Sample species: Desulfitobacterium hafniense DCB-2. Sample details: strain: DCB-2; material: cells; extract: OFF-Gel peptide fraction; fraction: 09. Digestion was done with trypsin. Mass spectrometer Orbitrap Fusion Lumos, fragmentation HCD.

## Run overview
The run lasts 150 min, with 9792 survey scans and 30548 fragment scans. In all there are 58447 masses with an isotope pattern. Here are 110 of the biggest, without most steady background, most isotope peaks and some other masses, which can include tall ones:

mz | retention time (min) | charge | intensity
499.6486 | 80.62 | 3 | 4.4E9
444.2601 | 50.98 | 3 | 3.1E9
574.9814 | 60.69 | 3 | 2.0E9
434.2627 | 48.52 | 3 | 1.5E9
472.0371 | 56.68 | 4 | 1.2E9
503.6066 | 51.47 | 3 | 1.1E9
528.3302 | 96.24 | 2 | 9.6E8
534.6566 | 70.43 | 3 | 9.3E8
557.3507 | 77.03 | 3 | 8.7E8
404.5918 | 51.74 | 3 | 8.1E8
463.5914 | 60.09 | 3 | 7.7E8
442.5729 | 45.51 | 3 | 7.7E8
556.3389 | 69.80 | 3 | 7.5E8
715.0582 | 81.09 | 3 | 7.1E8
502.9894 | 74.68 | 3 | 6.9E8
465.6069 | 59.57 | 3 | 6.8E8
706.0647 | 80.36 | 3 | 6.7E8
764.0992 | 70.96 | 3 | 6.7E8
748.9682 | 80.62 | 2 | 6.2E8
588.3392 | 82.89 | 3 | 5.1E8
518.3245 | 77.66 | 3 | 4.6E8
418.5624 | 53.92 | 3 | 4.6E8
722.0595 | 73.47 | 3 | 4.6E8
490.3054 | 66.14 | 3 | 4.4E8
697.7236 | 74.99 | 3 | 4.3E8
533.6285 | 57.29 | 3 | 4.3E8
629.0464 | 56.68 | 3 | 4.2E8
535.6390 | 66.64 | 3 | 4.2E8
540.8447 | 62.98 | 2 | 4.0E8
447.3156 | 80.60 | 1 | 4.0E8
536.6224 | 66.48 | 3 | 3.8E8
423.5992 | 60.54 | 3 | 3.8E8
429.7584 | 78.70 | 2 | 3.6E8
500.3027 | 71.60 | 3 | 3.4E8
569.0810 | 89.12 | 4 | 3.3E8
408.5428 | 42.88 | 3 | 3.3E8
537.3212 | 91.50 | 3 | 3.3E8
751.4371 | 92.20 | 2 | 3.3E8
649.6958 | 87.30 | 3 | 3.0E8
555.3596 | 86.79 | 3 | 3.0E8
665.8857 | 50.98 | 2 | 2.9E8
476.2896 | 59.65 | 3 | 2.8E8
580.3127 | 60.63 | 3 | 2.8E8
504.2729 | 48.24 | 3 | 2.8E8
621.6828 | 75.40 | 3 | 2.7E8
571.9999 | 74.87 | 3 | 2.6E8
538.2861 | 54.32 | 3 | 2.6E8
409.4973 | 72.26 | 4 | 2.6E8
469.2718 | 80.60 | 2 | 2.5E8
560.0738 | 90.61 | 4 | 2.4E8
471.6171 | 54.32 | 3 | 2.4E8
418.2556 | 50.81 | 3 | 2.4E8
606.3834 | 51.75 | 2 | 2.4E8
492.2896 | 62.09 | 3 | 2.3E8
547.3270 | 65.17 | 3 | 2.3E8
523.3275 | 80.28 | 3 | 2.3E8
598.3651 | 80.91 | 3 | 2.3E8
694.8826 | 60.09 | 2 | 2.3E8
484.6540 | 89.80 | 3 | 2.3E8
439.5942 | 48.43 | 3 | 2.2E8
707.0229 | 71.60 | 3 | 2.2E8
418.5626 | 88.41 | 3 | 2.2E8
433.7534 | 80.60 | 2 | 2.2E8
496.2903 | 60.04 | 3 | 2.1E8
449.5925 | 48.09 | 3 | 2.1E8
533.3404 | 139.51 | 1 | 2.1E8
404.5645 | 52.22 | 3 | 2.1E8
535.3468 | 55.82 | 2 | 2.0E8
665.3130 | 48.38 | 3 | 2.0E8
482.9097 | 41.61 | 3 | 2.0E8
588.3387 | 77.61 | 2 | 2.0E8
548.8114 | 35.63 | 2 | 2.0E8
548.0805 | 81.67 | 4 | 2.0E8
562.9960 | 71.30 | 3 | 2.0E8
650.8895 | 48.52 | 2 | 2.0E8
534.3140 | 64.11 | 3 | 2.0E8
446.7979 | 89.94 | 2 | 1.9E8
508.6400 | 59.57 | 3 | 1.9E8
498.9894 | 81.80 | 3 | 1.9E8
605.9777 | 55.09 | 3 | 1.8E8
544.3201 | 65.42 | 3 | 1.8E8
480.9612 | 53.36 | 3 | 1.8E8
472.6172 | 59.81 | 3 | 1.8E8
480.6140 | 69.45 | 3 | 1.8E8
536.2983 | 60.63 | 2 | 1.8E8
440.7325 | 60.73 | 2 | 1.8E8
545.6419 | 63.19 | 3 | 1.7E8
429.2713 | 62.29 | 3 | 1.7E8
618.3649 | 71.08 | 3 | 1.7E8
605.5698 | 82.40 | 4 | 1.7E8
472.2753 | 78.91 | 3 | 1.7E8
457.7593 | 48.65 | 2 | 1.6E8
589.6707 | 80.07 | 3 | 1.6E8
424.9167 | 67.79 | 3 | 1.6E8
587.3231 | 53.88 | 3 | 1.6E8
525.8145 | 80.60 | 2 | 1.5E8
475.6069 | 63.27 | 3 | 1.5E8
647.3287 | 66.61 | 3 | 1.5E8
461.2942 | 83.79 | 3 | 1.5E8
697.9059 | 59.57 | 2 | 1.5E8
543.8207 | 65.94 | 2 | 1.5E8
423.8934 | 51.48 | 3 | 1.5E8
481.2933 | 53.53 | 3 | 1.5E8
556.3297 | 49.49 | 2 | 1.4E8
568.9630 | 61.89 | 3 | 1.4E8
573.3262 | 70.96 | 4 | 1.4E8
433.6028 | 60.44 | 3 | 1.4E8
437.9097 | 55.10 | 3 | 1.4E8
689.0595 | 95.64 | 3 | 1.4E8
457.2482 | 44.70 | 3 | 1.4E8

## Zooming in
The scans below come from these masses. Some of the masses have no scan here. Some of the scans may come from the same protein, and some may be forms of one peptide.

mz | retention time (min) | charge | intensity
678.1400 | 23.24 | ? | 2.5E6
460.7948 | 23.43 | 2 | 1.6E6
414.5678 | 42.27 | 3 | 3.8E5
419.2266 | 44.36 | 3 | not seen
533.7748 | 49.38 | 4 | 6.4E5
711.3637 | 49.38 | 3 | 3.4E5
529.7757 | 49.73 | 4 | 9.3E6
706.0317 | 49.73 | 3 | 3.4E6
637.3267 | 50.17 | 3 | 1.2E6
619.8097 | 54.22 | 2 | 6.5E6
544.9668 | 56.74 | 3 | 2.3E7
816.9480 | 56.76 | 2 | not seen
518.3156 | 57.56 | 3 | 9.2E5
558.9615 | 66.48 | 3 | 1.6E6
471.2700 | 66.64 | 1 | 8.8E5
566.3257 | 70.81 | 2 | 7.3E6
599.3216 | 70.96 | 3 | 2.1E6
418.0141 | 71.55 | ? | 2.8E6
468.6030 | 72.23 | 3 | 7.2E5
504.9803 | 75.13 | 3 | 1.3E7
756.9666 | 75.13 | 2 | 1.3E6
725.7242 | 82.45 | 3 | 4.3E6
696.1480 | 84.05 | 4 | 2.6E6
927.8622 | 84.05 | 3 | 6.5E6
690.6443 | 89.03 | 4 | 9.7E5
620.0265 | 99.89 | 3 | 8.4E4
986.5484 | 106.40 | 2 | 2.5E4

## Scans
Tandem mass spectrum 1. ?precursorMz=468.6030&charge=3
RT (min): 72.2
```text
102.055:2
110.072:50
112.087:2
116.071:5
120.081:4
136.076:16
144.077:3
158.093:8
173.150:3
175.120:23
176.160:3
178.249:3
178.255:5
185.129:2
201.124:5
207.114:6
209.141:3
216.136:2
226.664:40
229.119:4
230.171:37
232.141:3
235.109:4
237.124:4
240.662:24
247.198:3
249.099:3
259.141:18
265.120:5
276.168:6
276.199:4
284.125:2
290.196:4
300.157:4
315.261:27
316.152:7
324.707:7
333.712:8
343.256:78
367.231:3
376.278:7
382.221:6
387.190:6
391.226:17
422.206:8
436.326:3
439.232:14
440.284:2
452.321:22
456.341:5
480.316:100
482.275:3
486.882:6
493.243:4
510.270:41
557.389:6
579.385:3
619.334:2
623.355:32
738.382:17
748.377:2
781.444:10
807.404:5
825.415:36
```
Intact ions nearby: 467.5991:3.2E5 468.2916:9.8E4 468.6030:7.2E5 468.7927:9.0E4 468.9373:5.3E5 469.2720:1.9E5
Rank 1: (tmt)-LHVSDIAYTR
Probability correct: 99%
Protein: 4-hydroxy-3-methylbut-2-enyl diphosphate reductase (ispH, B8G2Q3)
Ion assignments: Imm-H = 110.072, Imm-R-NH3 = 112.087, Imm-Y = 136.076, y1-NH3+ = 158.093, y1+ = 175.120, internal IA = 185.129, internal DI-CO = 201.124, internal AY-CO = 207.114, internal DI = 229.119, tag ion = 230.171, internal AY = 235.109, internal YT-CO = 237.124, b2++ = 240.662, y2-NH3+ = 259.141, internal YT = 265.120, y2+ = 276.168, b3++ = 290.196, internal DIA = 300.157, a1+ = 315.261, internal SDI = 316.152, b4-H2O++ = 324.707, b4++ = 333.712, b1+ = 343.256, b5-H2O++ = 382.221, internal SDIA = 387.190, b5++ = 391.226, y3-NH3+ = 422.206, y3+ = 439.232, a2+ = 452.321, b2+ = 480.316, y4-NH3+ = 493.243, y4+ = 510.270, b3+ = 579.385, y5+ = 623.355, y6+ = 738.382, b5+ = 781.444, y7-H2O+ = 807.404, y7+ = 825.415

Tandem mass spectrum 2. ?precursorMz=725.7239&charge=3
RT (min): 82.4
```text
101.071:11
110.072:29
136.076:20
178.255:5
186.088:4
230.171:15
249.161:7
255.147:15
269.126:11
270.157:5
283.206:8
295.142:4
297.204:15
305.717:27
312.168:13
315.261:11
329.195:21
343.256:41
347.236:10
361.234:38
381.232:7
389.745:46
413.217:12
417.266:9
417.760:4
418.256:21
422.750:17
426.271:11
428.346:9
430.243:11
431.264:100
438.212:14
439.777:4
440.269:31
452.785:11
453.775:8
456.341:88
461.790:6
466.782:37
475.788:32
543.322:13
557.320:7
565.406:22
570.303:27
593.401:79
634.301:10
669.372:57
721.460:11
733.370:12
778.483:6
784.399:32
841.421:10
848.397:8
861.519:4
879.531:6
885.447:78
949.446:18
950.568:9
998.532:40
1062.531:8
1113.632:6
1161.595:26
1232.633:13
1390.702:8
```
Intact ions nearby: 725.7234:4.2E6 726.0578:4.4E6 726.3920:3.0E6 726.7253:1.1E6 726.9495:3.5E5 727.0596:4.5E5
Rank 1: (tmt)-LLHQGTAYITDVGM(ox)TGPR
Probability correct: 99%
Protein: Metallophosphoesterase (Dhaf_3102, B8G064)
Ion assignments: Imm-Q = 101.071, Imm-H = 110.072, Imm-Y = 136.076, internal QG = 186.088, tag ion = 230.171, y2-NH3+ = 255.147, b3++ = 297.204, y3-NH3+ = 312.168, a1+ = 315.261, y3+ = 329.195, b1+ = 343.256, b4++ = 361.234, b5-NH3++ = 381.232, b5++ = 389.745, y4-NH3+ = 413.217, a2+ = 428.346, y4+ = 430.243, b6-H2O++ = 431.264, b6++ = 440.269, b2+ = 456.341, b7-H2O++ = 466.782, b7++ = 475.788, b8++ = 557.320, a3+ = 565.406, y6-CH4SO+ = 570.303, b3+ = 593.401, y6+ = 634.301, y7-CH4SO+ = 669.372, b4+ = 721.460, y7+ = 733.370, b5+ = 778.483, y8-CH4SO+ = 784.399, y8+ = 848.397, b6-H2O+ = 861.519, b6+ = 879.531, y9-CH4SO+ = 885.447, y9+ = 949.446, b7+ = 950.568, y10-CH4SO+ = 998.532, y10+ = 1062.531, b8+ = 1113.632, y11-CH4SO+ = 1161.595, y12-CH4SO+ = 1232.633, y14-CH4SO+ = 1390.702

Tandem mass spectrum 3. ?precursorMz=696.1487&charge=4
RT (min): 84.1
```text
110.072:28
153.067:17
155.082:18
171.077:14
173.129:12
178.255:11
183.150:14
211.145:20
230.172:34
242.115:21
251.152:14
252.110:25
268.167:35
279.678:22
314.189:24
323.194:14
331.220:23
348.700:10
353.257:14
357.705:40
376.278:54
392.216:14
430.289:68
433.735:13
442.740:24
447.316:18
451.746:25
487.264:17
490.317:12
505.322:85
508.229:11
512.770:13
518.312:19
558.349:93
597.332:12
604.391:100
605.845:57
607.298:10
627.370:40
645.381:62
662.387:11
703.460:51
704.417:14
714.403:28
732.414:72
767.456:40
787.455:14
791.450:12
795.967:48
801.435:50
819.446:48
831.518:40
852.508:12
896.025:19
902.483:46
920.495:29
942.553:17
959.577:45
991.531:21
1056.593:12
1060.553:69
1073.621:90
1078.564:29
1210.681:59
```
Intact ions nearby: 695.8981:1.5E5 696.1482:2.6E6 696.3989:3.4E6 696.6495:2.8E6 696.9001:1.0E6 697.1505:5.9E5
Rank 1: (tmt)-TVQSSSTASLGPLIHNQQVVEK(tmt)
Probability correct: 99%
Protein: 4-hydroxy-3-methylbut-2-enyl diphosphate reductase (ispH, B8G2Q3)
Ion assignments: Imm-H = 110.072, internal GP = 155.082, internal PL-CO = 183.150, internal PL = 211.145, tag ion = 230.172, internal IH = 251.152, internal HN = 252.110, internal LGP = 268.167, b1+ = 331.220, y1+ = 376.278, b2+ = 430.289, y2+ = 505.322, internal HNQQ = 508.229, b3+ = 558.349, y8-NH3++ = 597.332, y3+ = 604.391, y8++ = 605.845, b4-H2O+ = 627.370, b4+ = 645.381, y9++ = 662.387, y4+ = 703.460, a5+ = 704.417, b5-H2O+ = 714.403, b5+ = 732.414, y11++ = 767.456, y12-NH3++ = 787.455, a6+ = 791.450, y12++ = 795.967, b6-H2O+ = 801.435, b6+ = 819.446, y5+ = 831.518, y13++ = 852.508, y14++ = 896.025, b7-H2O+ = 902.483, b7+ = 920.495, y6-NH3+ = 942.553, y6+ = 959.577, b8+ = 991.531, y7-NH3+ = 1056.593, b9-H2O+ = 1060.553, y7+ = 1073.621, b9+ = 1078.564, y8+ = 1210.681

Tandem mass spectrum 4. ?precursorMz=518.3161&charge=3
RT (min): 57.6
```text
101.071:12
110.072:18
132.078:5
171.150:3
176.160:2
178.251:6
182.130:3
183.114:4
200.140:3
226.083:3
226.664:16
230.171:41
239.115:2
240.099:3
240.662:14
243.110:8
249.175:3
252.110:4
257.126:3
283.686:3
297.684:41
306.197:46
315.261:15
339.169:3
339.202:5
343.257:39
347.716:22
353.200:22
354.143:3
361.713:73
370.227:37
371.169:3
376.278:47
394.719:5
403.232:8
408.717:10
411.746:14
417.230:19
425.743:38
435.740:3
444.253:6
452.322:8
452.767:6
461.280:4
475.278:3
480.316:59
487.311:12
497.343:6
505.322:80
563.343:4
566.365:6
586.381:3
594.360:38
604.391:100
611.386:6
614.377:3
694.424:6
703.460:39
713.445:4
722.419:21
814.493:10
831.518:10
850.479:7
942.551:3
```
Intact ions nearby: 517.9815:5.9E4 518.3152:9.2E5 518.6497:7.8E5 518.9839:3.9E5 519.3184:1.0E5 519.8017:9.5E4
Compared with scan 3, the neutral mass is about 1228.64 Da lighter. The peaks in common include that scan's y1+, y2+, y3+, y4+ and y5+.
Rank 1: (tmt)-IHNQQVVEK(tmt)
Probability correct: 99%
Protein: 4-hydroxy-3-methylbut-2-enyl diphosphate reductase (ispH, B8G2Q3)
Ion assignments: Imm-Q = 101.071, Imm-H = 110.072, tag ion = 230.171, b2++ = 240.662, internal NQ = 243.110, internal HN = 252.110, internal QQ = 257.126, b3++ = 297.684, a1+ = 315.261, b1+ = 343.257, b4-NH3++ = 353.200, b4++ = 361.713, internal NQQ = 371.169, y1+ = 376.278, b5-NH3++ = 417.230, b5++ = 425.743, a2+ = 452.322, b6++ = 475.278, b2+ = 480.316, y2-H2O+ = 487.311, y2+ = 505.322, a3+ = 566.365, y3-H2O+ = 586.381, b3+ = 594.360, y3+ = 604.391, a4+ = 694.424, y4+ = 703.460, b4+ = 722.419, y5-NH3+ = 814.493, y5+ = 831.518, b5+ = 850.479, y6-NH3+ = 942.551

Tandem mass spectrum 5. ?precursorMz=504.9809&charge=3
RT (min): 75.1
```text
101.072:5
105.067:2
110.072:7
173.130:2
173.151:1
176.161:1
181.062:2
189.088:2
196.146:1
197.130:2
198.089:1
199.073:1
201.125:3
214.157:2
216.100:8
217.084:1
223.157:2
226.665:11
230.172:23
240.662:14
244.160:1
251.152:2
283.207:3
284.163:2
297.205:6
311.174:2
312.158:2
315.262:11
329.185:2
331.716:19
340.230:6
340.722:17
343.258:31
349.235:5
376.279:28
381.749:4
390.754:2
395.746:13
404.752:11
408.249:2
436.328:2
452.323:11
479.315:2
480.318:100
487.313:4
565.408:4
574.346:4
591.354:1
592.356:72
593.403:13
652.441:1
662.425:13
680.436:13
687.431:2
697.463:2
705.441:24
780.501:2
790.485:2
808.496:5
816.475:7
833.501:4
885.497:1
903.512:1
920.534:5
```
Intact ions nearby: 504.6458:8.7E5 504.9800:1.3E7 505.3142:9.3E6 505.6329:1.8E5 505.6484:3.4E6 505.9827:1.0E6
Rank 1: (tmt)-IHISQLSEK(tmt)
Probability correct: 99%
Protein: 4-hydroxy-3-methylbut-2-enyl diphosphate reductase (ispH, B8G2Q3)
Ion assignments: Imm-Q = 101.072, Imm-H = 110.072, internal IS-CO = 173.130, internal SE-CO = 189.088, internal SQ-H2O = 198.089, internal SE-H2O = 199.073, internal IS = 201.125, internal SQ = 216.100, internal SE = 217.084, internal HI-CO = 223.157, tag ion = 230.172, b2++ = 240.662, y2-H2O++ = 244.160, internal HI = 251.152, b3++ = 297.205, internal ISQ-H2O = 311.174, a1+ = 315.262, internal ISQ = 329.185, b4-H2O++ = 331.716, b4++ = 340.722, b1+ = 343.258, y1+ = 376.279, b5-H2O++ = 395.746, b5++ = 404.752, y5-H2O++ = 408.249, a2+ = 452.323, b2+ = 480.318, y2-H2O+ = 487.313, a3+ = 565.408, y3-H2O+ = 574.346, y3+ = 592.356, b3+ = 593.403, a4+ = 652.441, b4-H2O+ = 662.425, b4+ = 680.436, y4-H2O+ = 687.431, y4+ = 705.441, a5+ = 780.501, b5-H2O+ = 790.485, b5+ = 808.496, y5-NH3+ = 816.475, y5+ = 833.501, y6-NH3+ = 903.512, y6+ = 920.534

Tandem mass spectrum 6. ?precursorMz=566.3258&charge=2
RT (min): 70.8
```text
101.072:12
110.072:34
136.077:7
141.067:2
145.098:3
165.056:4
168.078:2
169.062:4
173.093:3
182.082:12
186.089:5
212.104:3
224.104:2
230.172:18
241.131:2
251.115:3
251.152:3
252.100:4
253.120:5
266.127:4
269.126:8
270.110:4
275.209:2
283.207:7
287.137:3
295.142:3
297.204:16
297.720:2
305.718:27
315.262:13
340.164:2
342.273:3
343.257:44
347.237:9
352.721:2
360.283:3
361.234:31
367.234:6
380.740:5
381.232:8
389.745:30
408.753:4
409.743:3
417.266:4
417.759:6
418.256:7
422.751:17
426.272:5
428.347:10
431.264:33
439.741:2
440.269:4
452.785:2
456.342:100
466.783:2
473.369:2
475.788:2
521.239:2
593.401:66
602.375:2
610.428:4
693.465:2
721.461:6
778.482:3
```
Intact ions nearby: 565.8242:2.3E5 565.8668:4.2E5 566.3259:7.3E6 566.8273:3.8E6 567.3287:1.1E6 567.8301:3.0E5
Relative to scan 2, the neutral mass is about 1043.51 Da lighter. Recurring here: that scan's b2+, b3+, b4+, b4++, b5+, b5++, b6++ and b7++.
Rank 1: (tmt)-LLHQGTAY
Probability correct: 99%
Protein: Metallophosphoesterase (Dhaf_3102, B8G064)
Ion assignments: Imm-Q = 101.072, Imm-H = 110.072, Imm-Y = 136.077, internal TA-CO = 145.098, internal TA = 173.093, y1+ = 182.082, internal QG = 186.089, tag ion = 230.172, internal LH = 251.152, y2+ = 253.120, internal HQ = 266.127, internal QGT-H2O = 269.126, internal QGT = 287.137, a1+ = 315.262, b1+ = 343.257, b4-NH3++ = 352.721, b4++ = 361.234, b5-H2O++ = 380.740, b5-NH3++ = 381.232, b5++ = 389.745, a2+ = 428.347, b6-H2O++ = 431.264, b6++ = 440.269, b2+ = 456.342, b7-H2O++ = 466.783, b7++ = 475.788, y5-H2O+ = 521.239, b3+ = 593.401, a4+ = 693.465, b4+ = 721.461, b5+ = 778.482

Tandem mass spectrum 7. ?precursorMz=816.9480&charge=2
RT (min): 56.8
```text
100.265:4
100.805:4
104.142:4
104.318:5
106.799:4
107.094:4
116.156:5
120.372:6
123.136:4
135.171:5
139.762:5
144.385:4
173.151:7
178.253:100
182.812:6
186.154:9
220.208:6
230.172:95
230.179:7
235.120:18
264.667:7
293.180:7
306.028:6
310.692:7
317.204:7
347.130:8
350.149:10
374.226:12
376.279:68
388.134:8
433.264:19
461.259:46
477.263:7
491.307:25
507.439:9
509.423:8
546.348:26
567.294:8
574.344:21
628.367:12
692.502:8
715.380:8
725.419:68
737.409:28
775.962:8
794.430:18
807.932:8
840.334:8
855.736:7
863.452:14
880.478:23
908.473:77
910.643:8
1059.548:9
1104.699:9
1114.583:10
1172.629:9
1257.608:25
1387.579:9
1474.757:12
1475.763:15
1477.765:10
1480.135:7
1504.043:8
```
Rank 1: (tmt)-SGSLYGNPHDK(tmt)
Probability correct: 99%
Protein: Citrate lyase alpha chain (Dhaf_4206, B8FTX1)
Ion assignments: tag ion = 230.172, internal PH = 235.120, b1+ = 317.204, internal PHD = 350.149, b2+ = 374.226, y1+ = 376.279, a3+ = 433.264, b3+ = 461.259, y2+ = 491.307, a4+ = 546.348, b4+ = 574.344, y3+ = 628.367, y4+ = 725.419, b5+ = 737.409, b6+ = 794.430, a7+ = 880.478, b7+ = 908.473, y7+ = 1059.548, y8+ = 1172.629, b10+ = 1257.608

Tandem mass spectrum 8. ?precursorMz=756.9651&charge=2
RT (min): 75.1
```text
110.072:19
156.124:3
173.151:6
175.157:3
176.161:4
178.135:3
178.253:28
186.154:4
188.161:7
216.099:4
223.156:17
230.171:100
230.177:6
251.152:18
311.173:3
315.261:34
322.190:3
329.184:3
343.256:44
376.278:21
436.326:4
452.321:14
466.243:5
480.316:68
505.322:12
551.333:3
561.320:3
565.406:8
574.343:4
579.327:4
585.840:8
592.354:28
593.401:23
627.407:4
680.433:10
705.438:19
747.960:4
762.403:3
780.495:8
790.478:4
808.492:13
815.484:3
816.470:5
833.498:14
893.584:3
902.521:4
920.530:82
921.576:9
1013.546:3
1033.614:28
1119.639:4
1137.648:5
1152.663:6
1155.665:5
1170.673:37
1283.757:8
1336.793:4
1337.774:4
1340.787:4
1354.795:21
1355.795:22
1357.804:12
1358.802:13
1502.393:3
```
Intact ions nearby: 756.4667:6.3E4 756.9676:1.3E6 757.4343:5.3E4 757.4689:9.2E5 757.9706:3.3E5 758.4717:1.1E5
Same neutral mass as scan 5, at another charge and at about the same time. Shared peaks include scan 5's b3+, b4+, b5+, y1+, y3+, y4+, y5+ and y6+.
Rank 1: (tmt)-IHISQLSEK(tmt)
Probability correct: 99%
Protein: 4-hydroxy-3-methylbut-2-enyl diphosphate reductase (ispH, B8G2Q3)
Ion assignments: Imm-H = 110.072, internal SQ = 216.099, internal HI-CO = 223.156, tag ion = 230.171, internal HI = 251.152, internal ISQ-H2O = 311.173, a1+ = 315.261, internal ISQ = 329.184, b1+ = 343.256, y1+ = 376.278, a2+ = 452.321, internal HISQ = 466.243, b2+ = 480.316, y2+ = 505.322, a3+ = 565.406, y3-H2O+ = 574.343, y8++ = 585.840, y3+ = 592.354, b3+ = 593.401, b4+ = 680.433, y4+ = 705.438, p-H2O++ = 747.960, a5+ = 780.495, b5-H2O+ = 790.478, b5+ = 808.492, y5-H2O+ = 815.484, y5-NH3+ = 816.470, y5+ = 833.498, a6+ = 893.584, y6-H2O+ = 902.521, y6+ = 920.530, b6+ = 921.576, y7+ = 1033.614, b8-H2O+ = 1119.639, b8+ = 1137.648, y8-H2O+ = 1152.663, y8+ = 1170.673

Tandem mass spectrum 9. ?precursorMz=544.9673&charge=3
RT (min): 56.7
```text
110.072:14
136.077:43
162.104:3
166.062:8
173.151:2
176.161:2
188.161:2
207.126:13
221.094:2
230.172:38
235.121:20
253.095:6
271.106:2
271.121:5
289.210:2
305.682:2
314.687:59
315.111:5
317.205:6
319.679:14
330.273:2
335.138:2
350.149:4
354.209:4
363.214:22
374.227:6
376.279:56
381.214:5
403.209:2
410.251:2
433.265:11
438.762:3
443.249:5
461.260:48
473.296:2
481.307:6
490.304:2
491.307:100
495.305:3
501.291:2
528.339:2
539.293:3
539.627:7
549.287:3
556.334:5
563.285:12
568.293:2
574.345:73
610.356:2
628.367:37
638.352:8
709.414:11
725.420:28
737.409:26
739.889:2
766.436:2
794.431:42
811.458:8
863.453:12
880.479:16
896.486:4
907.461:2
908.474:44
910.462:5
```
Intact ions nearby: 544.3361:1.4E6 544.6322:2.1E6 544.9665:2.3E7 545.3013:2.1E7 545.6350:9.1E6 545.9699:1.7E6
Same neutral mass as scan 7, in a different charge state and at about the same time. Recurring here: that scan's b4+, b5+, b6+, b7+, y1+, y2+, y3+ and y4+.
Rank 1: (tmt)-SGSLYGNPHDK(tmt)
Probability correct: 99%
Protein: Citrate lyase alpha chain (Dhaf_4206, B8FTX1)
Ion assignments: Imm-H = 110.072, Imm-Y = 136.077, internal PH-CO = 207.126, internal YG = 221.094, tag ion = 230.172, internal PH = 235.121, internal HD = 253.095, a1+ = 289.210, y3-H2O++ = 305.682, y3++ = 314.687, b1+ = 317.205, internal YGN = 335.138, internal PHD = 350.149, y4-H2O++ = 354.209, y4++ = 363.214, b2+ = 374.227, y1+ = 376.279, a3+ = 433.265, b3-H2O+ = 443.249, b3+ = 461.260, y2-H2O+ = 473.296, y2+ = 491.307, p-NH3+++ = 539.293, b4-H2O+ = 556.334, b9-NH3++ = 563.285, b4+ = 574.345, y3-H2O+ = 610.356, y3+ = 628.367, a5+ = 709.414, y4+ = 725.420, b5+ = 737.409, a6+ = 766.436, b6+ = 794.431, a7+ = 880.479, y6+ = 896.486, b7+ = 908.474

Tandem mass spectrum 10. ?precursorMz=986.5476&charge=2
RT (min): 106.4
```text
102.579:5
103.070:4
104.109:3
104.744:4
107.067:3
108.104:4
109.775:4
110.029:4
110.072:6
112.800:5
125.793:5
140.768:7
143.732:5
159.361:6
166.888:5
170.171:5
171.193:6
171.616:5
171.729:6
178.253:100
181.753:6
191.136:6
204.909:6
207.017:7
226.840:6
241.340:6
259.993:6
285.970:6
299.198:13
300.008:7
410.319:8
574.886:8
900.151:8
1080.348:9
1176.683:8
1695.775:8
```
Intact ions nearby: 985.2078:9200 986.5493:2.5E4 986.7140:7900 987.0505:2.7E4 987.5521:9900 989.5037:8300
Rank 1: not identified

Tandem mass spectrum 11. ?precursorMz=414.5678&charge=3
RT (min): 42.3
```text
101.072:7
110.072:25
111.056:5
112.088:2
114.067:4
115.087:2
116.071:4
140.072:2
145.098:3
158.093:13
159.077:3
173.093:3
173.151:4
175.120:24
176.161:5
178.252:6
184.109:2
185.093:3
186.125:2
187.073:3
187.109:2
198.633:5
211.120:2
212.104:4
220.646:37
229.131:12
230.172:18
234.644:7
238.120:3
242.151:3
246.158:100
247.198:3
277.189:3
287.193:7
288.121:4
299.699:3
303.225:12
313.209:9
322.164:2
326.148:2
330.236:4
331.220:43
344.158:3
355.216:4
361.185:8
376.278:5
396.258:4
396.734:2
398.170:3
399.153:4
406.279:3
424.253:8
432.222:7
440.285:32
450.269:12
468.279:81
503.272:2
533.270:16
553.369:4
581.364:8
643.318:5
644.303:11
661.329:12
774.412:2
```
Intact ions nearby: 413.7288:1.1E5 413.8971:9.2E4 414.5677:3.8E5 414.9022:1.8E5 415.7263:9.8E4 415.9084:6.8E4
Rank 1: (tmt)-THIQTADAR
Probability correct: 99%
Protein: Metallophosphoesterase (Dhaf_3102, B8G064)
Ion assignments: Imm-Q = 101.072, Imm-H = 110.072, Imm-R-NH3 = 112.088, internal TA-CO = 145.098, y1-NH3+ = 158.093, internal AD-CO = 159.077, internal TA = 173.093, y1+ = 175.120, internal AD = 187.073, y2-NH3+ = 229.131, tag ion = 230.172, b2++ = 234.644, internal IQ = 242.151, y2+ = 246.158, internal TAD = 288.121, a1+ = 303.225, y6-H2O++ = 322.164, b1+ = 331.220, y3-NH3+ = 344.158, b4++ = 355.216, y3+ = 361.185, b5-H2O++ = 396.734, y4+ = 432.222, a2+ = 440.285, b2-H2O+ = 450.269, b2+ = 468.279, y5+ = 533.270, a3+ = 553.369, b3+ = 581.364, y6-H2O+ = 643.318, y6-NH3+ = 644.303, y6+ = 661.329, y7+ = 774.412

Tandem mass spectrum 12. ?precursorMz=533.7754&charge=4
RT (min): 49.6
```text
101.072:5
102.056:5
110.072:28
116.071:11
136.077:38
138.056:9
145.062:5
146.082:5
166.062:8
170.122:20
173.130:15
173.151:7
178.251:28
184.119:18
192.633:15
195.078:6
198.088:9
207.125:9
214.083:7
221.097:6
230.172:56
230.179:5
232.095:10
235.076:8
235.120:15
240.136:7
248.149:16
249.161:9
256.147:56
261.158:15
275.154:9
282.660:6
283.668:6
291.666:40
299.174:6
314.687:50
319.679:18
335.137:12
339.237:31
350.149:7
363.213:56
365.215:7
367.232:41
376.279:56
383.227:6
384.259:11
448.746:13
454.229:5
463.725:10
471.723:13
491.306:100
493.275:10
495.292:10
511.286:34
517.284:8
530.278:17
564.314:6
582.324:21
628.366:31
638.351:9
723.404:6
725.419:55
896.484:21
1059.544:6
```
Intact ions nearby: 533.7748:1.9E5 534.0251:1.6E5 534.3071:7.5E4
Compared with scan 7, this peptide measures about 499.19 Da heavier. Shared peaks include that scan's y1+, y2+, y3+, y4+ and y7+.
Rank 1: (tmt)-H(ox)QAM(ox)SGSLYGNPHDK(tmt)
Probability correct: 70%
Close rivals: something unlisted (30%)
Protein: Citrate lyase alpha chain (Dhaf_4206, B8FTX1), if the peptide is right
Ion assignments: Imm-Q = 101.072, Imm-H = 110.072, Imm-Y = 136.077, internal SG = 145.062, internal PH-CO = 207.125, internal SGS-H2O = 214.083, tag ion = 230.172, internal SGS = 232.095, internal M(ox)S = 235.076, internal PH = 235.120, b2++ = 256.147, b3-H2O++ = 282.660, b3++ = 291.666, y3++ = 314.687, internal YGN = 335.137, internal PHD = 350.149, y4++ = 363.213, y1+ = 376.279, b1+ = 383.227, y6++ = 448.746, b7-H2O++ = 471.723, y2+ = 491.306, b2-H2O+ = 493.275, b2+ = 511.286, y7++ = 530.278, b3-H2O+ = 564.314, b3+ = 582.324, y3+ = 628.366, y4+ = 725.419, y6+ = 896.484, y7+ = 1059.544

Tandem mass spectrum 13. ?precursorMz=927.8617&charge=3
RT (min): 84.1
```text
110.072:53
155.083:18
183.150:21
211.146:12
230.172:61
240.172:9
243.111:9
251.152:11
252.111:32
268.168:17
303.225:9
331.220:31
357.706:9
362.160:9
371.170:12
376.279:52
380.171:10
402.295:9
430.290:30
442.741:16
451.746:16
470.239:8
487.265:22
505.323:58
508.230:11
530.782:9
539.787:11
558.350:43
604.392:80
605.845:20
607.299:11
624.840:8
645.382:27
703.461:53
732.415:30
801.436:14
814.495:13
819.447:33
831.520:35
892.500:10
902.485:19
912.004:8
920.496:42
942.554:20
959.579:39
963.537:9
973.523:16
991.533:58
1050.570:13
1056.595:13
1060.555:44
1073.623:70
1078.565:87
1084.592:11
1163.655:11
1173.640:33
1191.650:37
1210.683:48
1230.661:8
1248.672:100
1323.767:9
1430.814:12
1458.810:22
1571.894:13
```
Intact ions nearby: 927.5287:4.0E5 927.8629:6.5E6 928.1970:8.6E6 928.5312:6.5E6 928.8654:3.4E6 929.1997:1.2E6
Same neutral mass as scan 3, at another charge and at about the same time. Shared peaks include scan 3's y2+, y3+, y4+, y5+, y6+, y7+, y8+ and y8++.
Rank 1: (tmt)-TVQSSSTASLGPLIHNQQVVEK(tmt)
Probability correct: 99%
Protein: 4-hydroxy-3-methylbut-2-enyl diphosphate reductase (ispH, B8G2Q3)
Ion assignments: Imm-H = 110.072, internal GP = 155.083, internal PL-CO = 183.150, internal PL = 211.146, tag ion = 230.172, internal NQ = 243.111, internal IH = 251.152, internal HN = 252.111, internal LGP = 268.168, a1+ = 303.225, b1+ = 331.220, internal NQQ = 371.170, y1+ = 376.279, internal HNQ = 380.171, a2+ = 402.295, b2+ = 430.290, internal NQQV = 470.239, y2+ = 505.323, internal HNQQ = 508.230, b3+ = 558.350, y3+ = 604.392, y8++ = 605.845, b4+ = 645.382, y4+ = 703.461, b5+ = 732.415, b6-H2O+ = 801.436, y5-NH3+ = 814.495, b6+ = 819.447, y5+ = 831.520, a7+ = 892.500, b7-H2O+ = 902.485, b16++ = 912.004, b7+ = 920.496, y6-NH3+ = 942.554, y6+ = 959.579, a8+ = 963.537, b8-H2O+ = 973.523, b8+ = 991.533, a9+ = 1050.570, y7-NH3+ = 1056.595, b9-H2O+ = 1060.555, y7+ = 1073.623, b9+ = 1078.565, a10+ = 1163.655, b10-H2O+ = 1173.640, b10+ = 1191.650, y8+ = 1210.683, b11-H2O+ = 1230.661, b11+ = 1248.672, y9+ = 1323.767, a13+ = 1430.814, b13+ = 1458.810, b14+ = 1571.894

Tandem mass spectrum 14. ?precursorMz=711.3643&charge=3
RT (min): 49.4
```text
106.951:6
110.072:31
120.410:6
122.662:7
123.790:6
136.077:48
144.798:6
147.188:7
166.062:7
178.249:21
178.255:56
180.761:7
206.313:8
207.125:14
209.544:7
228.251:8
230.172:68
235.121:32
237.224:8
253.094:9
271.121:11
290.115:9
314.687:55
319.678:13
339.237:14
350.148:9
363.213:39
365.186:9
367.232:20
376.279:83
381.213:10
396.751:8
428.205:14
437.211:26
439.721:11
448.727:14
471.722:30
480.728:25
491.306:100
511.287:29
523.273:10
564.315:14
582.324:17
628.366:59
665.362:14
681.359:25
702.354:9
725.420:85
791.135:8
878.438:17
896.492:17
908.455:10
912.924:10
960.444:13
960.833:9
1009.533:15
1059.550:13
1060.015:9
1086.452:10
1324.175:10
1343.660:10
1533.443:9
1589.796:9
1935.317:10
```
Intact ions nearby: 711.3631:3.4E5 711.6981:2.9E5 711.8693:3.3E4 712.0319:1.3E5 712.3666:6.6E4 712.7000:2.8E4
Rank 1: (tmt)-H(ox)QAM(ox)SGSLYGNPHDK(tmt)
Probability correct: 35%
Close rivals: something unlisted (65%)
Protein: Citrate lyase alpha chain (Dhaf_4206, B8FTX1), if the peptide is right
Ion assignments: Imm-H = 110.072, Imm-Y = 136.077, internal PH-CO = 207.125, tag ion = 230.172, internal PH = 235.121, internal HD = 253.094, y3++ = 314.687, internal PHD = 350.148, y4++ = 363.213, b4++ = 365.186, y1+ = 376.279, b6-H2O++ = 428.205, b6++ = 437.211, b7-H2O++ = 471.722, b7++ = 480.728, y2+ = 491.306, b2+ = 511.287, b3-H2O+ = 564.315, b3+ = 582.324, y3+ = 628.366, b4-CH4SO+ = 665.362, y4+ = 725.420, y6+ = 896.492, b7+ = 960.444, b8-CH4SO+ = 1009.533, y7+ = 1059.550, b11-CH4SO+ = 1343.660

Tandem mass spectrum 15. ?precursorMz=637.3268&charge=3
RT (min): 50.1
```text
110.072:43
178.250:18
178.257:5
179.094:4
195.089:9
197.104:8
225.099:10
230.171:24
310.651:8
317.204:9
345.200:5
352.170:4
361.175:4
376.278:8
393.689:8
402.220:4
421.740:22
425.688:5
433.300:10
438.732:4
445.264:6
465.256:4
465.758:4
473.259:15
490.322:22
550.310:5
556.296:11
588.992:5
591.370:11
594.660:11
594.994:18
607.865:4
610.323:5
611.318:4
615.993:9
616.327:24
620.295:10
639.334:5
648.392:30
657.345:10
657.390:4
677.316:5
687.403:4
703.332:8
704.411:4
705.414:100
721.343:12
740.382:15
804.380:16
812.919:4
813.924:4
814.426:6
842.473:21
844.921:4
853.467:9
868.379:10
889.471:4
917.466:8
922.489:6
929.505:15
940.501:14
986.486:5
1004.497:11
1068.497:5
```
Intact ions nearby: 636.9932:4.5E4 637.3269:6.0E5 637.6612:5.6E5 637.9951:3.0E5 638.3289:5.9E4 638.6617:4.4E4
Rank 1: (tmt)-DGAM(ox)TM(ox)ISHGGTGGK(tmt)
Probability correct: 99%
Protein: Peptidase M24 (Dhaf_1797, B8FQF3)
Ion assignments: Imm-H = 110.072, internal HG = 195.089, internal SH-CO = 197.104, internal SH = 225.099, tag ion = 230.171, a1+ = 317.204, b1+ = 345.200, y1+ = 376.278, b2+ = 402.220, y7++ = 421.740, y2+ = 433.300, a3+ = 445.264, y8++ = 465.256, y8++ iso1 = 465.758, b3+ = 473.259, y3+ = 490.322, b4-CH4SO+ = 556.296, y4+ = 591.370, p-CH4SO+++ = 615.993, b4+ = 620.295, y5+ = 648.392, b5-CH4SO+ = 657.345, y6-H2O+ = 687.403, b5-H2O+ = 703.332, y6+ = 705.414, b5+ = 721.343, b6-CH4SO+ = 804.380, y7+ = 842.473, b6+ = 868.379, b7-CH4SO+ = 917.466, y8+ = 929.505, b8-CH4SO+ = 1004.497, b8+ = 1068.497

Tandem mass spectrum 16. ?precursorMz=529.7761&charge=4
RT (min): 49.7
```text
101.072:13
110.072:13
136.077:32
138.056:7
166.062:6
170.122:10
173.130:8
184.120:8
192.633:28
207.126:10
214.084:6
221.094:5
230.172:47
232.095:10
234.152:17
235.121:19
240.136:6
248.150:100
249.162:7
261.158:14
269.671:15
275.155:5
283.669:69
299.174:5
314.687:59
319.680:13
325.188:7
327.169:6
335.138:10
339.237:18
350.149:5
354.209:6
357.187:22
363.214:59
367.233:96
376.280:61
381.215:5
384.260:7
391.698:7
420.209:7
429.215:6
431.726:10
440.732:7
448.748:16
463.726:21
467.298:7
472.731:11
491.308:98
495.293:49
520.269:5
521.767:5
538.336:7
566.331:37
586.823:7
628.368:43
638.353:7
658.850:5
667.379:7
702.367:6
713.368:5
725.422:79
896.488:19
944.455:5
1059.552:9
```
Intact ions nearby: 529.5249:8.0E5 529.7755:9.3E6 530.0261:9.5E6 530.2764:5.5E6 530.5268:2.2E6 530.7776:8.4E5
Relative to scan 7, the neutral mass is about 483.19 Da heavier. Recurring here: scan 7's y1+, y2+, y3+, y4+ and y7+. Moved by the same mass: scan 7's b3+ to 944.455 (b7+ here).
Rank 1: (tmt)-HQAM(ox)SGSLYGNPHDK(tmt)
Probability correct: 99%
Protein: Citrate lyase alpha chain (Dhaf_4206, B8FTX1)
Ion assignments: Imm-Q = 101.072, Imm-H = 110.072, Imm-Y = 136.077, b1++ = 184.120, internal PH-CO = 207.126, internal SGS-H2O = 214.084, internal YG = 221.094, tag ion = 230.172, internal SGS = 232.095, internal PH = 235.121, b2++ = 248.150, b3-NH3++ = 275.155, b3++ = 283.669, y3++ = 314.687, internal YGN = 335.138, a1+ = 339.237, internal PHD = 350.149, y4-H2O++ = 354.209, b4++ = 357.187, y4++ = 363.214, b1+ = 367.233, y1+ = 376.280, b5-H2O++ = 391.698, b6-H2O++ = 420.209, b6++ = 429.215, y6++ = 448.748, b7-H2O++ = 463.726, a2+ = 467.298, b7++ = 472.731, y2+ = 491.308, b2+ = 495.293, b8-H2O++ = 520.269, y7-NH3++ = 521.767, a3+ = 538.336, b3+ = 566.331, y8++ = 586.823, y3+ = 628.368, y10++ = 658.850, y11++ = 702.367, b4+ = 713.368, y4+ = 725.422, y6+ = 896.488, b7+ = 944.455, y7+ = 1059.552

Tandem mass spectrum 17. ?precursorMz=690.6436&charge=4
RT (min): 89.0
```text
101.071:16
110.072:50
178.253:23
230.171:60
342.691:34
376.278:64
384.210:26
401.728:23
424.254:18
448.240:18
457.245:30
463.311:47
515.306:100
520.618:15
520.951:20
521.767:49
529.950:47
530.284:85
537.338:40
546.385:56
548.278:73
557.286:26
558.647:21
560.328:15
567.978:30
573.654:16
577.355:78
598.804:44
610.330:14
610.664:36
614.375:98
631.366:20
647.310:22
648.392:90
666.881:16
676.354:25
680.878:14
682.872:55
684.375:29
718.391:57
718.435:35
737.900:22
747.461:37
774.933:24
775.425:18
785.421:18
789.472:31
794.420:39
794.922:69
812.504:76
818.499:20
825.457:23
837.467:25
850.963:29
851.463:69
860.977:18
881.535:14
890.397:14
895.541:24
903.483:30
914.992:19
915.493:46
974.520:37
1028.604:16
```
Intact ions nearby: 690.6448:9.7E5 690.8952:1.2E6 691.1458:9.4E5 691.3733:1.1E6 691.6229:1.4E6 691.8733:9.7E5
Rank 1: (tmt)-AVDVPIGFHGHNNLQLAVANSK(tmt)
Probability correct: 99%
Protein: 4-hydroxy-2-oxovalerate aldolase (Dhaf_1245, B8G187)
Ion assignments: Imm-Q = 101.071, Imm-H = 110.072, tag ion = 230.171, y1+ = 376.278, y2+ = 463.311, b3+ = 515.306, b13+++ = 529.950, b13+++ iso1 = 530.284, y3-NH3+ = 560.328, y3+ = 577.355, b15+++ = 610.330, b4+ = 614.375, y4-NH3+ = 631.366, y4+ = 648.392, y5+ = 747.461, b13-H2O++ = 785.421, b13++ = 794.420, b13++ iso1 = 794.922, y6+ = 818.499, b14++ = 850.963, b7+ = 881.535, b15++ = 914.992, b8+ = 1028.604

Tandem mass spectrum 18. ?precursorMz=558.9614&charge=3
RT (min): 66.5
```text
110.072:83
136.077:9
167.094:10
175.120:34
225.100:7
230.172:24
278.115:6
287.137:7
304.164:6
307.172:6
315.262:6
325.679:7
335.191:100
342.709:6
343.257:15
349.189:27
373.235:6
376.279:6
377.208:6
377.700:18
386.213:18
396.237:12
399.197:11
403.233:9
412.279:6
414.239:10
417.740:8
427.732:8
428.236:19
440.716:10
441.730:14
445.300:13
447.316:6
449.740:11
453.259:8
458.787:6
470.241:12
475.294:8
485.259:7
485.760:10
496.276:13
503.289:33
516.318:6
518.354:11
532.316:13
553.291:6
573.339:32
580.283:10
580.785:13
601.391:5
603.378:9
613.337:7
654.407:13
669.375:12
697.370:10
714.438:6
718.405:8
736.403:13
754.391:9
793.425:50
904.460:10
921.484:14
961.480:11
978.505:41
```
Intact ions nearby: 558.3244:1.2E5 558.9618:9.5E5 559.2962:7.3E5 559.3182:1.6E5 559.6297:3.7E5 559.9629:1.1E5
Rank 1: (tmt)-LC(cam)GHGQGYGLVER
Probability correct: 99%
Protein: Peptidase M24 (Dhaf_1797, B8FQF3)
Ion assignments: Imm-H = 110.072, Imm-Y = 136.077, y1+ = 175.120, tag ion = 230.172, internal GYG = 278.115, y2-NH3+ = 287.137, y2+ = 304.164, a1+ = 315.262, b1+ = 343.257, b4++ = 349.189, b5++ = 377.700, y3+ = 403.233, b6++ = 441.730, b7++ = 470.241, a2+ = 475.294, b2+ = 503.289, y4+ = 516.318, a3+ = 532.316, p-NH3+++ = 553.291, y5+ = 573.339, b9++ = 580.283, b9++ iso1 = 580.785, a4+ = 669.375, b4+ = 697.370, y6+ = 736.403, b5+ = 754.391, y7+ = 793.425, y8-NH3+ = 904.460, y8+ = 921.484, y9-NH3+ = 961.480, y9+ = 978.505

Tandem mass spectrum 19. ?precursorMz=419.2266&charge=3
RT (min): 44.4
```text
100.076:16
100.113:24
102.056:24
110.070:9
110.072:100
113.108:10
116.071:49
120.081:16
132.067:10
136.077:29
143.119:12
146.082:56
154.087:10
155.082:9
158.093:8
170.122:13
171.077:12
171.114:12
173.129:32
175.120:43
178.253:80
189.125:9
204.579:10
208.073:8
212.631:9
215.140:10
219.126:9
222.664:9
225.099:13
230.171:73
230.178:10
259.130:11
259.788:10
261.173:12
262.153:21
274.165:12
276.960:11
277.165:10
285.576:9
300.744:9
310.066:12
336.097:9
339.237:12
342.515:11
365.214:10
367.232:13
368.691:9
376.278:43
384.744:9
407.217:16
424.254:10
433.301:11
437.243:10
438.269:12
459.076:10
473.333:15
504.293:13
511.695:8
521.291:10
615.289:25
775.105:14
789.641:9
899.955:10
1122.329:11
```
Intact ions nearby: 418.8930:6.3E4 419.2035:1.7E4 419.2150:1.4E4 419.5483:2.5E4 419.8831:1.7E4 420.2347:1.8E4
Rank 1: unknown

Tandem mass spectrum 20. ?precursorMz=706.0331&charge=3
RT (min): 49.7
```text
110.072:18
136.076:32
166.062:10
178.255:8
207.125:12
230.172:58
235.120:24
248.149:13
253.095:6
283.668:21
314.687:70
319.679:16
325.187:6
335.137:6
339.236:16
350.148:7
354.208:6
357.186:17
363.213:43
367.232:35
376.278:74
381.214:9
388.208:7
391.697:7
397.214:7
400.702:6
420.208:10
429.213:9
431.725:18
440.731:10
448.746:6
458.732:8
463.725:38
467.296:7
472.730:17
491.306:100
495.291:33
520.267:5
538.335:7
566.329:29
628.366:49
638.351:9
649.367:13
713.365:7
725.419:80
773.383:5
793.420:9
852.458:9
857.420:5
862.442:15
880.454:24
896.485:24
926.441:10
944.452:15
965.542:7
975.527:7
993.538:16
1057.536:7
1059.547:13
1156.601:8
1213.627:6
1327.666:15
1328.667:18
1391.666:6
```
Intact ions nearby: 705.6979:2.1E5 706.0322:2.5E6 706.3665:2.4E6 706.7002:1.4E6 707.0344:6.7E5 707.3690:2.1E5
The same neutral mass as scan 16, at another charge and at about the same time. The peaks in common include that scan's y2+, y3+, y3++, y4+, y4++, y6+, y6++ and y7+.
Rank 1: (tmt)-HQAM(ox)SGSLYGNPHDK(tmt)
Probability correct: 99%
Protein: Citrate lyase alpha chain (Dhaf_4206, B8FTX1)
Ion assignments: Imm-H = 110.072, Imm-Y = 136.076, internal PH-CO = 207.125, tag ion = 230.172, internal PH = 235.120, b2++ = 248.149, internal HD = 253.095, b3++ = 283.668, y3++ = 314.687, internal YGN = 335.137, a1+ = 339.236, internal PHD = 350.148, y4-H2O++ = 354.208, b4++ = 357.186, y4++ = 363.213, b1+ = 367.232, y1+ = 376.278, b5-H2O++ = 391.697, b5++ = 400.702, b6-H2O++ = 420.208, b6++ = 429.213, y6++ = 448.746, b7-H2O++ = 463.725, a2+ = 467.296, b7++ = 472.730, y2+ = 491.306, b2+ = 495.291, b8-H2O++ = 520.267, a3+ = 538.335, b3+ = 566.329, y3+ = 628.366, b4-CH4SO+ = 649.367, b4+ = 713.365, y4+ = 725.419, b6-CH4SO+ = 793.420, b6+ = 857.420, b7-CH4SO+ = 880.454, y6+ = 896.485, b7-H2O+ = 926.441, b7+ = 944.452, b8-CH4SO+ = 993.538, b8+ = 1057.536, y7+ = 1059.547, b9-CH4SO+ = 1156.601, b10-CH4SO+ = 1213.627, b11-CH4SO+ = 1327.666, b11-CH4SO+ iso1 = 1328.667, b11+ = 1391.666

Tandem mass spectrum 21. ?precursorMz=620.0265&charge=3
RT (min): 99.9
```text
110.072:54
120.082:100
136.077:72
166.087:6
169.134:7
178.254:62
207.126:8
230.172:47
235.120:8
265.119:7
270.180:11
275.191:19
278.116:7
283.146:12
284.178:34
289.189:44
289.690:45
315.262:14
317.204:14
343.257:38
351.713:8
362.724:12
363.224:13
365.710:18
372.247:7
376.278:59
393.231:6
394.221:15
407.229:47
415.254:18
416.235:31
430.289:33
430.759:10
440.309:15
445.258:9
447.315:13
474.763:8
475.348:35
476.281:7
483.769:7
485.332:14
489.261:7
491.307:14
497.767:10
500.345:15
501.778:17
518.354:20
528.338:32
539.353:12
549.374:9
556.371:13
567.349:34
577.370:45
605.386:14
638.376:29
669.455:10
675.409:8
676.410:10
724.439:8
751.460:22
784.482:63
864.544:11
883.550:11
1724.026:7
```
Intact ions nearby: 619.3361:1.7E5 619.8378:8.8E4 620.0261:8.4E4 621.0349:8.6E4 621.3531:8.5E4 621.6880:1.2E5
Rank 1: (tmt)-SLHYTYLLFDK(tmt)
Probability correct: 99%
Protein: Peptidase M24 (Dhaf_1797, B8FQF3)
Ion assignments: Imm-H = 110.072, Imm-F = 120.082, Imm-Y = 136.077, tag ion = 230.172, internal YT = 265.119, b3++ = 284.178, b1+ = 317.204, b4++ = 365.710, y1+ = 376.278, b5-H2O++ = 407.229, b5++ = 416.235, b2+ = 430.289, y2+ = 491.307, b6++ = 497.767, a3+ = 539.353, b3+ = 567.349, y3+ = 638.376, y4+ = 751.460, y5+ = 864.544

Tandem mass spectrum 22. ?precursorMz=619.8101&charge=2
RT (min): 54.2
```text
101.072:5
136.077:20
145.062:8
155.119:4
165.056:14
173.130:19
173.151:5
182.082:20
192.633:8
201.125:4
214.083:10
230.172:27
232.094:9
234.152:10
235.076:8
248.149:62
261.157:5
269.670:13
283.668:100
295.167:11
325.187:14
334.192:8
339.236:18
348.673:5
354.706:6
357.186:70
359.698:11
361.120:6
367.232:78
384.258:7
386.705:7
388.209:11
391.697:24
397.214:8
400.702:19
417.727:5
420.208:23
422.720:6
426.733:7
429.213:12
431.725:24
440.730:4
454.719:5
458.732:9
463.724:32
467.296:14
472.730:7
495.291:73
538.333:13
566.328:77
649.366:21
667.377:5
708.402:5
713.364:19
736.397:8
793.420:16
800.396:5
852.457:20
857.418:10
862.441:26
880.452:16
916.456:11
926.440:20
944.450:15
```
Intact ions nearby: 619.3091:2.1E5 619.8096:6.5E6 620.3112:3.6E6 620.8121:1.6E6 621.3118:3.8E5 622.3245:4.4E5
Compared with scan 16, this peptide measures about 877.47 Da lighter. Recurring here: that scan's b1+, b2+, b3+, b4+, b4++, b6++, b7+ and b7++. Shifted by that mass: that scan's y7+ to 182.082 (y1+ here).
Rank 1: (tmt)-HQAM(ox)SGSLY
Probability correct: 99%
Protein: Citrate lyase alpha chain (Dhaf_4206, B8FTX1)
Ion assignments: Imm-Q = 101.072, Imm-Y = 136.077, internal SG = 145.062, internal SL-CO = 173.130, y1+ = 182.082, internal SL = 201.125, internal SGS-H2O = 214.083, tag ion = 230.172, internal SGS = 232.094, internal M(ox)S = 235.076, y2+ = 295.167, a1+ = 339.236, b4-NH3++ = 348.673, b4++ = 357.186, b1+ = 367.232, b5-H2O++ = 391.697, b5++ = 400.702, b6-H2O++ = 420.208, b6++ = 429.213, b7-H2O++ = 463.724, a2+ = 467.296, b7++ = 472.730, b2+ = 495.291, a3+ = 538.333, b3+ = 566.328, b4-CH4SO+ = 649.366, b4+ = 713.364, b5-CH4SO+ = 736.397, b6-CH4SO+ = 793.420, b5+ = 800.396, b6+ = 857.418, b7-CH4SO+ = 880.452, a7+ = 916.456, b7-H2O+ = 926.440, b7+ = 944.450

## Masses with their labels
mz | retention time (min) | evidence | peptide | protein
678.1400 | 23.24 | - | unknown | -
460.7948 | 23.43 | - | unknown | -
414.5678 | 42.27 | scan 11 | (tmt)-THIQTADAR | Metallophosphoesterase (B8G064)
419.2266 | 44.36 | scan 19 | unknown | -
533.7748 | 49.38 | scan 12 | (tmt)-H(ox)QAM(ox)SGSLYGNPHDK(tmt) (uncertain) | Citrate lyase alpha chain (B8FTX1), if the peptide is right
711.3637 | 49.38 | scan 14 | (tmt)-H(ox)QAM(ox)SGSLYGNPHDK(tmt) (only a guess) | Citrate lyase alpha chain (B8FTX1), if the peptide is right
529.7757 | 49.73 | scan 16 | (tmt)-HQAM(ox)SGSLYGNPHDK(tmt) | Citrate lyase alpha chain (B8FTX1)
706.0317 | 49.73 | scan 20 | (tmt)-HQAM(ox)SGSLYGNPHDK(tmt) | Citrate lyase alpha chain (B8FTX1)
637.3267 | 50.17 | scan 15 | (tmt)-DGAM(ox)TM(ox)ISHGGTGGK(tmt) | Peptidase M24 (B8FQF3)
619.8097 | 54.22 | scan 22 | (tmt)-HQAM(ox)SGSLY | Citrate lyase alpha chain (B8FTX1)
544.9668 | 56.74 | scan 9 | (tmt)-SGSLYGNPHDK(tmt) | Citrate lyase alpha chain (B8FTX1)
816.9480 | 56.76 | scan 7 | (tmt)-SGSLYGNPHDK(tmt) | Citrate lyase alpha chain (B8FTX1)
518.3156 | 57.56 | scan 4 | (tmt)-IHNQQVVEK(tmt) | ispH
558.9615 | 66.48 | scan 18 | (tmt)-LC(cam)GHGQGYGLVER | Peptidase M24 (B8FQF3)
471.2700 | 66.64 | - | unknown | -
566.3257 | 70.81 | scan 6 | (tmt)-LLHQGTAY | Metallophosphoesterase (B8G064)
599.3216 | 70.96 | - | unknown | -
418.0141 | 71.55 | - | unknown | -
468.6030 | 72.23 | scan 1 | (tmt)-LHVSDIAYTR | ispH
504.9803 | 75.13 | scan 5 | (tmt)-IHISQLSEK(tmt) | ispH
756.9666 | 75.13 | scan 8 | (tmt)-IHISQLSEK(tmt) | ispH
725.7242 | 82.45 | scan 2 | (tmt)-LLHQGTAYITDVGM(ox)TGPR | Metallophosphoesterase (B8G064)
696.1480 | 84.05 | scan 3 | (tmt)-TVQSSSTASLGPLIHNQQVVEK(tmt) | ispH
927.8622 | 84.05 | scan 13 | (tmt)-TVQSSSTASLGPLIHNQQVVEK(tmt) | ispH
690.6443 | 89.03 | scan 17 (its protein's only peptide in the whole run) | (tmt)-AVDVPIGFHGHNNLQLAVANSK(tmt) | Dhaf_1245 (rests on one peptide)
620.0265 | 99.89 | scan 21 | (tmt)-SLHYTYLLFDK(tmt) | Peptidase M24 (B8FQF3)
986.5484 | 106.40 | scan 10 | unknown | -

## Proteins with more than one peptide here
- Scans 1, 3, 4, 5, 8 and 13: 4 peptides of 4-hydroxy-3-methylbut-2-enyl diphosphate reductase (ispH, B8G2Q3). These scans cover residues 25-46, 497-506 and 583-591 of its 661 residues.
- Scans 2, 6 and 11: 3 peptides of Metallophosphoesterase (Dhaf_3102, B8G064). These scans cover residues 176-202 of its 259 residues.
- Scans 7, 9, 16, 20 and 22: 3 peptides of Citrate lyase alpha chain (Dhaf_4206, B8FTX1). These scans cover residues 351-365 of its 518 residues. Scans 12 and 14 may belong here too.
- Scans 15, 18 and 21: 3 peptides of Peptidase M24 (Dhaf_1797, B8FQF3). These scans cover residues 59-84 and 323-335 of its 391 residues.